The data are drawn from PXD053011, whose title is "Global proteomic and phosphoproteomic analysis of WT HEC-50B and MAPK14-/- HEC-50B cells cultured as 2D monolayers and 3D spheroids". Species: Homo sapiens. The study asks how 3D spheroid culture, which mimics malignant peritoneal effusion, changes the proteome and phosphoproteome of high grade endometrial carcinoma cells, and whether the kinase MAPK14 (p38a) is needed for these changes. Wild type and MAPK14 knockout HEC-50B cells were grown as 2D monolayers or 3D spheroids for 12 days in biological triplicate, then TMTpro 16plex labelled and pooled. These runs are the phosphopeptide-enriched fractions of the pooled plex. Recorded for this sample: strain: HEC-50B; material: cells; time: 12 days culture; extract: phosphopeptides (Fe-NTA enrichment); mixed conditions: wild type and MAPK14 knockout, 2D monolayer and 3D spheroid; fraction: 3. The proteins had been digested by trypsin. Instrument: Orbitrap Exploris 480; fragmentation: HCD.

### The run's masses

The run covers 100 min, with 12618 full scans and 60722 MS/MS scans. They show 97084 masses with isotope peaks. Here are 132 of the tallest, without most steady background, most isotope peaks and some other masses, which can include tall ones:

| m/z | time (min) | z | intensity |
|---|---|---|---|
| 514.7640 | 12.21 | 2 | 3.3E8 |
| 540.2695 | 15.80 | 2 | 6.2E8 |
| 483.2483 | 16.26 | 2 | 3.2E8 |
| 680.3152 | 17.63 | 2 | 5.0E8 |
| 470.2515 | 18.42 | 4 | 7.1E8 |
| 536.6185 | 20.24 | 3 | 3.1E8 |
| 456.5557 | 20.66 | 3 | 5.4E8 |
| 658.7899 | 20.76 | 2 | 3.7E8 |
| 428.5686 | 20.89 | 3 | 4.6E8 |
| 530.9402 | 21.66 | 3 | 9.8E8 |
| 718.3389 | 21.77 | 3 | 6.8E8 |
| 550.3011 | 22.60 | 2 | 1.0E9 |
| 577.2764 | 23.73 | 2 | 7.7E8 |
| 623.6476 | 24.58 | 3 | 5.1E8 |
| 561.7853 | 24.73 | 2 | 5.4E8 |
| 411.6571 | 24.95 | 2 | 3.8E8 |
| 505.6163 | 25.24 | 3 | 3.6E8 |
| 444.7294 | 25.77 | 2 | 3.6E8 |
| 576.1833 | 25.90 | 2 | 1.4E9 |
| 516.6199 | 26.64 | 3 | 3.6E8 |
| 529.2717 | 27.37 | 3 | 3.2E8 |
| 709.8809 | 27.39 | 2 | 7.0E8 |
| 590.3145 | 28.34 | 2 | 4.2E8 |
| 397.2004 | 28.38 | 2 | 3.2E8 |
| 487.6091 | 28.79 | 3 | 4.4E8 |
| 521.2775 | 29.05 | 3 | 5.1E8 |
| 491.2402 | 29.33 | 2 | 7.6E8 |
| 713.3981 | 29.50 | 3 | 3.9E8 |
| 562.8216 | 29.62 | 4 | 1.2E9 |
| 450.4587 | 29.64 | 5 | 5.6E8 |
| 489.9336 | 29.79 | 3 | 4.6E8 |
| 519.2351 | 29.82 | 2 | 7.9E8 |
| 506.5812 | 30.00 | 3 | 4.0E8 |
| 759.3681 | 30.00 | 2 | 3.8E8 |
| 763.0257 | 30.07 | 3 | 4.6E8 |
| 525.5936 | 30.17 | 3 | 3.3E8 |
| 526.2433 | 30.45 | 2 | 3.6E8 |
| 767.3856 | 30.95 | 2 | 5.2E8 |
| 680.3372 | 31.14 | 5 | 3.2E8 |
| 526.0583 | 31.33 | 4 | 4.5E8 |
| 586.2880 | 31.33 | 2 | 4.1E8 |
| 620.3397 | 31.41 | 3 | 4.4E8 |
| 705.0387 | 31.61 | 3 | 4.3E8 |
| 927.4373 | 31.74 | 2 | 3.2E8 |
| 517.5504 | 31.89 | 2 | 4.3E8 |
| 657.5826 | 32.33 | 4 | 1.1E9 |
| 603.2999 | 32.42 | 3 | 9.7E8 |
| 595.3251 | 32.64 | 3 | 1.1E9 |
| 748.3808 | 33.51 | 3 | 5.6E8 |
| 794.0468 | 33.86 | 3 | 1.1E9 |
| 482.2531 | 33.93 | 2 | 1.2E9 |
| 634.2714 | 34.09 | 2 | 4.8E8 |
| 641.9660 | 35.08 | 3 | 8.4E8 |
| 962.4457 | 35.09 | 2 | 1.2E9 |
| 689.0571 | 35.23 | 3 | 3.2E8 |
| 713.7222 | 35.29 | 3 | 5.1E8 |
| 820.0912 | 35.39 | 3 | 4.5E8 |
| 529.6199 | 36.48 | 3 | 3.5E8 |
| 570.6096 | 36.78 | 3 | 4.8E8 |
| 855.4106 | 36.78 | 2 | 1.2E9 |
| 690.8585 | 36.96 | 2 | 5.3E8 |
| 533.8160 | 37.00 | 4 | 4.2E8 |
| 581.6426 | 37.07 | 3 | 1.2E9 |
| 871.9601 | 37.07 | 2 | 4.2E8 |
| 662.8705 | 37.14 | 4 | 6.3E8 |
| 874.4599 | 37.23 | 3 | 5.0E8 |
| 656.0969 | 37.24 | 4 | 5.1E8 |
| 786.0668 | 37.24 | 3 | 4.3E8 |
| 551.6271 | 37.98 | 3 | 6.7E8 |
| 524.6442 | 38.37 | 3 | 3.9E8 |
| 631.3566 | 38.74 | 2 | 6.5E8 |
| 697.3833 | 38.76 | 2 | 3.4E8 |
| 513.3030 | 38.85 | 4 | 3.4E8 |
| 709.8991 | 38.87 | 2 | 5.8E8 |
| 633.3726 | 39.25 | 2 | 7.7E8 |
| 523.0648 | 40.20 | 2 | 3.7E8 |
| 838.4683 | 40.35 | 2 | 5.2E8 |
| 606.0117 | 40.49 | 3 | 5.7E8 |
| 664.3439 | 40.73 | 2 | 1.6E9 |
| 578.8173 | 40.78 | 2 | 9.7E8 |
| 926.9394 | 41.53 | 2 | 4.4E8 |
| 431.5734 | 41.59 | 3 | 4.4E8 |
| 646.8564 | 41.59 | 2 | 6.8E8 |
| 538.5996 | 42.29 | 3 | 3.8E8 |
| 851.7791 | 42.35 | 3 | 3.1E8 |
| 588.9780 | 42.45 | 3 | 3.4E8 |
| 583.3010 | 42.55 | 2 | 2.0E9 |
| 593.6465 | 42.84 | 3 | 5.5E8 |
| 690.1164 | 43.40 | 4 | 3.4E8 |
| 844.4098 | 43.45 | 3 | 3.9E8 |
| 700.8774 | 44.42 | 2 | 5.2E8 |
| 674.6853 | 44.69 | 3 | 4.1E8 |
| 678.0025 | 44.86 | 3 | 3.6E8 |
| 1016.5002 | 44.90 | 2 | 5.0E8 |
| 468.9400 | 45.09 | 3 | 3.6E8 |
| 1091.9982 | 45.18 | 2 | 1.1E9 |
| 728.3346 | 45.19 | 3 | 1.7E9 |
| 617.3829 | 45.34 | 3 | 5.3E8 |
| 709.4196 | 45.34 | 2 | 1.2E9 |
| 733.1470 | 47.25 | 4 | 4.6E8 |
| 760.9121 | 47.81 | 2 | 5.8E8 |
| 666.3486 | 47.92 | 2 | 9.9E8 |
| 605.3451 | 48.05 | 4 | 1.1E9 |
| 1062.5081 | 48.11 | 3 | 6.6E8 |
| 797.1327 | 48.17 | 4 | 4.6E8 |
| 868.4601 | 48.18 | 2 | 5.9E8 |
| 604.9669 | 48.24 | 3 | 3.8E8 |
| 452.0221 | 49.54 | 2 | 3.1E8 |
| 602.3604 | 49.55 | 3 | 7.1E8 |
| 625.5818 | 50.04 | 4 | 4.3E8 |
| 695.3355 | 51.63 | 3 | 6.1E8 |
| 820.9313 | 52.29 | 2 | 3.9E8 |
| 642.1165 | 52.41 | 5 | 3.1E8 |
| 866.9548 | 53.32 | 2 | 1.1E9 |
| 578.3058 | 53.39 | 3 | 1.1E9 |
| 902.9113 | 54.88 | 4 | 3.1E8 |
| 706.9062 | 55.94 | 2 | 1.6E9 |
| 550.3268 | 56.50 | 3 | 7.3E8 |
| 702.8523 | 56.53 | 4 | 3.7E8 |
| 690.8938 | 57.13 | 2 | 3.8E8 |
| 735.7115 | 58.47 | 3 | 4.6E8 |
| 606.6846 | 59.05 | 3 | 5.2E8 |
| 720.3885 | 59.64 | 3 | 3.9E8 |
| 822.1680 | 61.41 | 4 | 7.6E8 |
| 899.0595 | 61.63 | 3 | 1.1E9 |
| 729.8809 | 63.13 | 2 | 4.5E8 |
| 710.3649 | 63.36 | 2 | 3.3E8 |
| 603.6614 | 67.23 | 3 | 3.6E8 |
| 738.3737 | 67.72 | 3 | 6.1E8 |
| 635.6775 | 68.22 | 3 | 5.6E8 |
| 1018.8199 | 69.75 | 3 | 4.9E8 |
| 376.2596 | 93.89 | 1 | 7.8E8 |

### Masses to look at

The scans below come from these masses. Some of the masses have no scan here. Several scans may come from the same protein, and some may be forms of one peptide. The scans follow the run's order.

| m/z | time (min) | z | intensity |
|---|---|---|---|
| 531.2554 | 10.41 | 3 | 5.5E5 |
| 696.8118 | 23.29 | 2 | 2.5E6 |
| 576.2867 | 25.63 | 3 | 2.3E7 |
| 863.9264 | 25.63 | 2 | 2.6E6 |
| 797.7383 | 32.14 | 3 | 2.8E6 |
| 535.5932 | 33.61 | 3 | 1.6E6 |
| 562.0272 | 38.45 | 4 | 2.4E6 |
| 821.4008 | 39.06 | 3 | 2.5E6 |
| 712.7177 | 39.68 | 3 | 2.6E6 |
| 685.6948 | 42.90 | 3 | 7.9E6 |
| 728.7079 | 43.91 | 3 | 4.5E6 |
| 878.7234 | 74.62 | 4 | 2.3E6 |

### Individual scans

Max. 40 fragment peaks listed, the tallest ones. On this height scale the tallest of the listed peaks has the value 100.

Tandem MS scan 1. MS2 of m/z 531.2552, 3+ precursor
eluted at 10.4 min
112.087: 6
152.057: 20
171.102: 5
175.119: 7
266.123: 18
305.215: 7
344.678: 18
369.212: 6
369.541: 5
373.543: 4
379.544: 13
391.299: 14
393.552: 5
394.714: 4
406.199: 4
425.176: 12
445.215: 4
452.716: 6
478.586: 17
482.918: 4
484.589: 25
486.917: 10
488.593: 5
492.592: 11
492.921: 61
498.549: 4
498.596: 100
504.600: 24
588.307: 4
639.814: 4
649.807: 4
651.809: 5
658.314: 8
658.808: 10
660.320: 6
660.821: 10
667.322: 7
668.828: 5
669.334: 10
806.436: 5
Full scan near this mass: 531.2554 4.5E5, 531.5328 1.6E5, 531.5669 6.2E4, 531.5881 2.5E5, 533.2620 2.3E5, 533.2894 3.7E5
Peak annotations: 175.119 (y1 +R) | 806.436 (b4) | 445.215 (y5-H3PO4) | 344.678 (y7-H3PO4++) | 452.716 (y9-H3PO4++) | 394.714 (b4-H2O++) | 588.307 (b8-H3PO4++) | 498.596 (precursor-H3PO4+++) | 112.087 (R-NH3 immonium) | 305.215 (intact tag)
Call: [+304.2071]-RESESRGS[+79.9663]SGR 65%; alternatively [+304.2071]-RESES[+79.9663]RGSSGR 25%; alternatively [+304.2071]-RESESRGSS[+79.9663]GR 10%

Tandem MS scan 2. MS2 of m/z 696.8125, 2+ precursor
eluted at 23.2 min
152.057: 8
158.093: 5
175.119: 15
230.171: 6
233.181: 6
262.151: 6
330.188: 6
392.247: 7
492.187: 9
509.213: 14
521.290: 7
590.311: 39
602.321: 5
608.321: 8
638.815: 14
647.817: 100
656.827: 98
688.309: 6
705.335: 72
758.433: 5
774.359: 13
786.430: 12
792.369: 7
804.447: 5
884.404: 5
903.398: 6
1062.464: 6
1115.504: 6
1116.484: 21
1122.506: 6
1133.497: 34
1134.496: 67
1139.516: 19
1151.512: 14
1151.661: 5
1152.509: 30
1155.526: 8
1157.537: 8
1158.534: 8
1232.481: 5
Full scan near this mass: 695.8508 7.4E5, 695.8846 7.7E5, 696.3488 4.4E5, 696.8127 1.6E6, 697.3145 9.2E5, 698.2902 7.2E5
Peak annotations: 175.119 (y1 +R) | 262.151 (y2 +S) | 509.213 (y4 +C[+57.0215]S) | 705.335 (y6 +PV) | 392.247 (b1 +[+304.2071]-S) | 521.290 (b2 +E) | 884.404 (b5 +S[+79.9663]PV) | 158.093 (y1-NH3) | 492.187 (y4-NH3) | 774.359 (y7-H3PO4) | 903.398 (y8-H3PO4) | 590.311 (b3-H3PO4) | 786.430 (b5-H3PO4) | 647.817 (precursor-H3PO4++)
Call: [+304.2071]-SES[+79.9663]PVC[+57.0215]SSR 99%

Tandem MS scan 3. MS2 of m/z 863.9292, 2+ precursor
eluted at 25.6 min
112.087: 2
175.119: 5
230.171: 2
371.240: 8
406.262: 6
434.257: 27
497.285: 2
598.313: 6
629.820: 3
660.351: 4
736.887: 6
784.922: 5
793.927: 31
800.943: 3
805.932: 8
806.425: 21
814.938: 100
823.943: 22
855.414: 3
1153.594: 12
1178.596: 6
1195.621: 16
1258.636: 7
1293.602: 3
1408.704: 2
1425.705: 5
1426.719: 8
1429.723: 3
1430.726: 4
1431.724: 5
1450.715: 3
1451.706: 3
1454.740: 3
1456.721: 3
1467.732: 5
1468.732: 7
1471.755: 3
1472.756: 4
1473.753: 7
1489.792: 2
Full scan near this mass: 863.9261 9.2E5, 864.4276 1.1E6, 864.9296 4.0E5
Peak annotations: 175.119 (y1 +R) | 371.240 (y3 +PV) | 1293.602 (y12) | 434.257 (b1 +[+304.2071]-E) | 660.351 (b3 +PE) | 497.285 (y5-H3PO4) | 1195.621 (y12-H3PO4) | 598.313 (y12-H3PO4++) | 1258.636 (b10-H3PO4) | 629.820 (b10-H3PO4++) | 406.262 (a1) | 814.938 (precursor-H3PO4++) | 855.414 (precursor-NH3++) | 112.087 (R-NH3 immonium)
Call: [+304.2071]-EPEAASSRGS[+79.9663]PVR 85%

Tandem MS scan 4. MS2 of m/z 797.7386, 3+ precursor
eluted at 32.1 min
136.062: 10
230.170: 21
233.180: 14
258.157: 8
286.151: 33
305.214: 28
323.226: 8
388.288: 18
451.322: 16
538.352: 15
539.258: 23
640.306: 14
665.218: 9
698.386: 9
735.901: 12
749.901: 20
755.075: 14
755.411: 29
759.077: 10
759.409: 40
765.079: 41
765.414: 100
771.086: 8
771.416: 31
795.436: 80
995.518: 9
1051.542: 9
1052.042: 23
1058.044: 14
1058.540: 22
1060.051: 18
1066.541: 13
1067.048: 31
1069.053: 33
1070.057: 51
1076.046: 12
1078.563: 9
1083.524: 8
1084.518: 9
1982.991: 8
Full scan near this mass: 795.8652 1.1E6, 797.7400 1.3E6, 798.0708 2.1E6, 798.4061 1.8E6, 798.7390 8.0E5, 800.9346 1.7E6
Peak annotations: 451.322 (y1 +K[+304.2071]) | 538.352 (y2 +S) | 698.386 (y3 +C[+57.0215]) | 795.436 (y4 +P) | 286.151 (b2 +[+42.0106]-SR) | 539.258 (b5-H3PO4) | 640.306 (b6-H3PO4) | 749.901 (b12-H3PO4++) | 258.157 (a2) | 765.079 (precursor-H3PO4+++) | 305.214 (intact tag) | 765.414 (precursor-H3PO4+++ iso1)
Call: [+42.0106]-SRPSS[+79.9663]TGPSANK[+304.2071]PC[+57.0215]SK[+304.2071] 35%; alternatively [+42.0106]-SRPS[+79.9663]STGPSANK[+304.2071]PC[+57.0215]SK[+304.2071] 30%; alternatively [+42.0106]-SRPSST[+79.9663]GPSANK[+304.2071]PC[+57.0215]SK[+304.2071] 15%; alternatively [+42.0106]-SRPSSTGPS[+79.9663]ANK[+304.2071]PC[+57.0215]SK[+304.2071] 10%

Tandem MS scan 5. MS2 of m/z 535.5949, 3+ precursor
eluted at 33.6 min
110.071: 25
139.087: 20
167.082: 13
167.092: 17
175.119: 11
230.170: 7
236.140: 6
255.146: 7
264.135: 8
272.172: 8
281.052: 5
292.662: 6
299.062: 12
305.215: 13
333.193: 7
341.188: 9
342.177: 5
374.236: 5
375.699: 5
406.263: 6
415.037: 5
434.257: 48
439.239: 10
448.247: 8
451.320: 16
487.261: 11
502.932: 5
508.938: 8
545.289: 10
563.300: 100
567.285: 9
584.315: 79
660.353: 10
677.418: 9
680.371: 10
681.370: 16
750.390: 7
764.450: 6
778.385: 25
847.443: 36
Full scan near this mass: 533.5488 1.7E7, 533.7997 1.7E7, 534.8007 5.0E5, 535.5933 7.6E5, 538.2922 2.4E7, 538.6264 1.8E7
Peak annotations: 175.119 (y1 +R) | 272.172 (y2 +P) | 487.261 (y4 +QS) | 584.315 (y5 +P) | 292.662 (y5++) | 681.370 (y6 +P) | 341.188 (y6++) | 434.257 (b1 +[+304.2071]-E) | 563.300 (b2 +E) | 660.353 (b3 +P) | 255.146 (y2-NH3) | 342.177 (y3-NH3) | 567.285 (y5-NH3) | 750.390 (y7-H3PO4) | 375.699 (y7-H3PO4++) | 847.443 (y8-H3PO4) | 545.289 (b2-H2O) | 406.263 (a1) | 502.932 (precursor-H3PO4+++) | 305.215 (intact tag)
Call: [+304.2071]-EEPPS[+79.9663]PPQSPR 99%

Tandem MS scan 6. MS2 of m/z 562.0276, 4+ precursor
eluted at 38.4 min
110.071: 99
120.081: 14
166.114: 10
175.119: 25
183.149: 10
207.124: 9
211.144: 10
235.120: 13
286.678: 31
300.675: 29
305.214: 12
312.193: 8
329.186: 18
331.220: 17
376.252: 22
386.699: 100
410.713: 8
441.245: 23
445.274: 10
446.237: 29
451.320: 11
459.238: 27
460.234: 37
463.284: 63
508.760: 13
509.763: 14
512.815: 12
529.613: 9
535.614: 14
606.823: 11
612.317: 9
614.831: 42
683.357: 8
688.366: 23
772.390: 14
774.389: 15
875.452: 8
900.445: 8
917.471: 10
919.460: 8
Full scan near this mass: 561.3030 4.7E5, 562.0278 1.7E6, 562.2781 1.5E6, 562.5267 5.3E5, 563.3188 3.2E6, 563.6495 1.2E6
Peak annotations: 175.119 (y1 +R) | 331.220 (y2 +R) | 166.114 (y2++) | 376.252 (b1 +[+304.2071]-A) | 463.284 (b2 +S) | 300.675 (b3++ +H) | 329.186 (b4++ +G) | 772.390 (b5 +D) | 386.699 (b5++) | 919.460 (b6 +F) | 460.234 (b6++) | 508.760 (b7++ +P) | 612.317 (y5-H3PO4) | 683.357 (y6-H3PO4) | 410.713 (y7-H3PO4++) | 917.471 (y8-H3PO4) | 459.238 (y8-H3PO4++) | 509.763 (y9-H3PO4++) | 614.831 (y11-H3PO4++) | 688.366 (y12-H3PO4++) | 774.389 (y14-H3PO4++) | 445.274 (b2-H2O) | 606.823 (b9-H2O++) | 183.149 (internal-PL-CO) | 207.124 (internal-PH-CO) | 211.144 (internal-PL) | 235.120 (internal-PH) | 312.193 (internal-PLT) | 110.071 (H immonium) | 120.081 (F immonium) | 305.214 (intact tag)
Call: [+304.2071]-ASHGDFPLTPHAS[+79.9663]PDRR 99%

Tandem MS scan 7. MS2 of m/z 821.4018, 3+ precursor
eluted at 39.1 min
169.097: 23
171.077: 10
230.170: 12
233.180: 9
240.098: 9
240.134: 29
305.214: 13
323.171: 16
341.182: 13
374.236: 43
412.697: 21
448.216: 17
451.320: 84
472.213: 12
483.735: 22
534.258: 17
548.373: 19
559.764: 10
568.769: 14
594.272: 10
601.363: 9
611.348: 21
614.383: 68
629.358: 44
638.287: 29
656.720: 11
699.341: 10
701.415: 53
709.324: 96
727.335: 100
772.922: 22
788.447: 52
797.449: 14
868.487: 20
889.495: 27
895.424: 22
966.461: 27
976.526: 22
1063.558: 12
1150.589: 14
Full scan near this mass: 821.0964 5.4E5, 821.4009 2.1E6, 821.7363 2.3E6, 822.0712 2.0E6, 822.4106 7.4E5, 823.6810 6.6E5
Peak annotations: 451.320 (y1 +K[+304.2071]) | 614.383 (y2 +Y) | 701.415 (y3 +S) | 788.447 (y4 +S) | 889.495 (y5 +T) | 976.526 (y6 +S) | 1063.558 (y7 +S) | 1150.589 (y8 +S) | 472.213 (b1 +[+304.2071]-S[+79.9663]) | 727.335 (b4 +PSA) | 895.424 (b6 +PA) | 966.461 (b7 +A) | 638.287 (b3-H2O) | 629.358 (b4-H3PO4) | 709.324 (b4-H2O) | 797.449 (b6-H3PO4) | 868.487 (b7-H3PO4) | 699.341 (a4) | 169.097 (internal-AP) | 240.134 (internal-APA) | 341.182 (internal-PAAT) | 305.214 (intact tag)
Call: [+304.2071]-S[+79.9663]PSAPAATSSASSSTSSYK[+304.2071] 99%

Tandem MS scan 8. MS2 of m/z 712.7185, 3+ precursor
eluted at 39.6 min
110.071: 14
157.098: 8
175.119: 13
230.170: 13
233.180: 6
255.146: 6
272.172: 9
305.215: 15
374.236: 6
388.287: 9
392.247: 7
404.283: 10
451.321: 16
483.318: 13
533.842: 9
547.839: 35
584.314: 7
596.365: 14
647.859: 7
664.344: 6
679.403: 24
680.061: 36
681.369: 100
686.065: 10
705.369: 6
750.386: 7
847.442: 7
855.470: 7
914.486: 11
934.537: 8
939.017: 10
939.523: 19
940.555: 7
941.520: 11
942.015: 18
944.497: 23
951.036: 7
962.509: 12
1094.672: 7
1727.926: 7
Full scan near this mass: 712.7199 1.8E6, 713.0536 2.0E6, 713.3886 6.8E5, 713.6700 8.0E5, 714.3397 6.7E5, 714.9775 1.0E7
Against scan 5, the neutral mass is about 531.37 Da heavier. Recurring here: that scan's y1, y2, y5 and y6. Shifted by that mass: scan 5's b2 to 1094.672 (b4 here).
Peak annotations: 175.119 (y1 +R) | 272.172 (y2 +P) | 584.314 (y5 +PQS) | 681.369 (y6 +P) | 404.283 (b1 +[+304.2071]-V) | 483.318 (b3++ +K[+304.2071]E) | 1094.672 (b4 +E) | 547.839 (b4++) | 596.365 (b5++ +P) | 255.146 (y2-NH3) | 664.344 (y6-NH3) | 750.386 (y7-H3PO4) | 847.442 (y8-H3PO4) | 944.497 (y9-H3PO4) | 679.403 (b7-H3PO4++) | 680.061 (precursor-H3PO4+++) | 305.215 (intact tag)
Call: [+304.2071]-VK[+304.2071]EEPPS[+79.9663]PPQSPR 99%

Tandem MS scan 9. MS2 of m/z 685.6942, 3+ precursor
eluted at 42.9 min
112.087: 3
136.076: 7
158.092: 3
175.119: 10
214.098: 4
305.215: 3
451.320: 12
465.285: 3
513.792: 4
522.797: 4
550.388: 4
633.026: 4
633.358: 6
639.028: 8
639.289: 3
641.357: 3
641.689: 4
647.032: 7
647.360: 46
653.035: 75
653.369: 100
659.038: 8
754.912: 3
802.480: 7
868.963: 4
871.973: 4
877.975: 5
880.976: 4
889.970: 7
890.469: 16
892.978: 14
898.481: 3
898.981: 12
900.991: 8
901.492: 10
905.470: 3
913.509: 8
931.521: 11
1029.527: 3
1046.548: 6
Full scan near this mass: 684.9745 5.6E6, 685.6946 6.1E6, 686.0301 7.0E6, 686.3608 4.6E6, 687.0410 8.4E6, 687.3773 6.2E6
Peak annotations: 175.119 (y1 +R) | 802.480 (y8) | 931.521 (y9 +E) | 1046.548 (y10 +D) | 868.963 (b13++) | 158.092 (y1-NH3) | 913.509 (y9-H2O) | 1029.527 (y10-NH3) | 513.792 (b7-H3PO4++) | 653.035 (precursor-H3PO4+++) | 112.087 (R-NH3 immonium) | 305.215 (intact tag) | 653.369 (precursor-H3PO4+++ iso1)
Call: [+304.2071]-GRAPS[+79.9663]RDEGSLLLGSR 90%

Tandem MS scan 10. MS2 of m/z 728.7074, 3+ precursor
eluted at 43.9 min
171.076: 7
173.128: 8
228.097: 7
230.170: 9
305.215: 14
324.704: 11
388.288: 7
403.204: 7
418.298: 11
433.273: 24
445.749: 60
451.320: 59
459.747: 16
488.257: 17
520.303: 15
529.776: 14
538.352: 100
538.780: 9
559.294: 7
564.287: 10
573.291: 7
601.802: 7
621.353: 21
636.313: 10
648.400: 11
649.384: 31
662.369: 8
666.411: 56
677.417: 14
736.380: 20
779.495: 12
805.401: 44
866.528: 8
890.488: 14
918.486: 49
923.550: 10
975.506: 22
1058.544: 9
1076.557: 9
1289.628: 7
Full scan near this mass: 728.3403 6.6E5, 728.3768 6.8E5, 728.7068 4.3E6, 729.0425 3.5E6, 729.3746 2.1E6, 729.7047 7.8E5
Peak annotations: 451.320 (y1 +K[+304.2071]) | 538.352 (y2 +S) | 666.411 (y3 +Q) | 779.495 (y4 +L) | 866.528 (y5 +S) | 923.550 (y6 +G) | 433.273 (b1 +[+304.2071]-Q) | 520.303 (b2 +S) | 621.353 (b3 +T) | 736.380 (b4 +D) | 648.400 (y3-H2O) | 649.384 (y3-NH3) | 324.704 (y3-H2O++) | 805.401 (b5-H3PO4) | 918.486 (b6-H3PO4) | 975.506 (b7-H3PO4) | 1076.557 (b8-H3PO4) | 305.215 (intact tag)
Call: [+304.2071]-QSTDS[+79.9663]LGTSGSLQSK[+304.2071] 99%

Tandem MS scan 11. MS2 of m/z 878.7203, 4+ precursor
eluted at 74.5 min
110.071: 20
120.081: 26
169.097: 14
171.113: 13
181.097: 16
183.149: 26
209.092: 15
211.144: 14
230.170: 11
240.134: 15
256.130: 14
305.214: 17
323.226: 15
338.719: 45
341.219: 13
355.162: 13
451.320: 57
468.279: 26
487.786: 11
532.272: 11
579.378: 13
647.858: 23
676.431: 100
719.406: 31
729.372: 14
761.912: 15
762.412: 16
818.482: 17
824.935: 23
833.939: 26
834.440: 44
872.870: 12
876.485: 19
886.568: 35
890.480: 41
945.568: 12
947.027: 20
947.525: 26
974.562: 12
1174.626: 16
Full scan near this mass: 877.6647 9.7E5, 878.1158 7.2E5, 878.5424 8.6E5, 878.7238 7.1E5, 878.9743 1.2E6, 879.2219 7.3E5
Peak annotations: 451.320 (y1 +K[+304.2071]) | 579.378 (y2 +Q) | 676.431 (y3 +P) | 338.719 (y3++) | 886.568 (y5 +PL) | 945.568 (b7) | 647.858 (b10++ +PHD) | 761.912 (b12++ +LD) | 833.939 (b14++ +SG) | 890.480 (b15++ +L) | 947.027 (b16++ +L) | 824.935 (b14-H2O++) | 171.113 (internal-GL) | 183.149 (internal-LP-CO) | 211.144 (internal-LP) | 355.162 (internal-PEQ) | 110.071 (H immonium) | 305.214 (intact tag) | 762.412 (b12++ iso1) | 834.440 (b14++ iso1) | 947.525 (b16++ iso1)
Call: [+304.2071]-ATLLQGGPHDLDSGLLPTPEQT[+79.9663]PLPQK[+304.2071] 65%; alternatively [+304.2071]-ATLLQGGPHDLDSGLLPT[+79.9663]PEQTPLPQK[+304.2071] 25%

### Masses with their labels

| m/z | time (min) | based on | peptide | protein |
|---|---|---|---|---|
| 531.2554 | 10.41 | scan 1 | [+304.2071]-RESESRGS[+79.9663]SGR (site uncertain) | USP39 |
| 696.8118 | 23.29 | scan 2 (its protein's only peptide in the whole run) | [+304.2071]-SES[+79.9663]PVC[+57.0215]SSR | ELL2 (rests on one peptide) |
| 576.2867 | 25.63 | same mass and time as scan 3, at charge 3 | [+304.2071]-EPEAASSRGS[+79.9663]PVR | USP39 |
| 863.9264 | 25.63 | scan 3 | [+304.2071]-EPEAASSRGS[+79.9663]PVR | USP39 |
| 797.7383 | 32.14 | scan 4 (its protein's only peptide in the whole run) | [+42.0106]-SRPSS[+79.9663]TGPSANK[+304.2071]PC[+57.0215]SK[+304.2071] (site uncertain) | SIAH2 (rests on one peptide) |
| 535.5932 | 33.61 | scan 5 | [+304.2071]-EEPPS[+79.9663]PPQSPR | HSF1 |
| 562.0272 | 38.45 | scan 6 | [+304.2071]-ASHGDFPLTPHAS[+79.9663]PDRR | SEMA6B |
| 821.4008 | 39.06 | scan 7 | [+304.2071]-S[+79.9663]PSAPAATSSASSSTSSYK[+304.2071] | LRRC41 |
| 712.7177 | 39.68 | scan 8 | [+304.2071]-VK[+304.2071]EEPPS[+79.9663]PPQSPR | HSF1 |
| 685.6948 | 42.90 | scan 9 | [+304.2071]-GRAPS[+79.9663]RDEGSLLLGSR | LRRC41 |
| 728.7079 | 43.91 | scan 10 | [+304.2071]-QSTDS[+79.9663]LGTSGSLQSK[+304.2071] | RABEP1 |
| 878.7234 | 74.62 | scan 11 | [+304.2071]-ATLLQGGPHDLDSGLLPTPEQT[+79.9663]PLPQK[+304.2071] (site uncertain) | SEMA6B |

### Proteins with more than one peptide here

- Scans 1 and 3: 2 peptides of Ubiquitin carboxyl-terminal hydrolase 39 (USP39, Q53GS9). These scans cover residues 17-27 and 37-49 of its 565 residues.
- Scans 5 and 8: 2 peptides of Heat shock factor protein 1 (HSF1, Q00613). These scans cover residues 297-309 of its 529 residues.
- Scans 6 and 11: 2 peptides of Semaphorin-6B (SEMA6B, Q9H3T3). These scans cover residues 692-718 and 782-798 of its 888 residues.
- Scans 7 and 9: 2 peptides of Leucine-rich repeat-containing protein 41 (LRRC41, Q15345). These scans cover residues 272-287 and 357-375 of its 812 residues.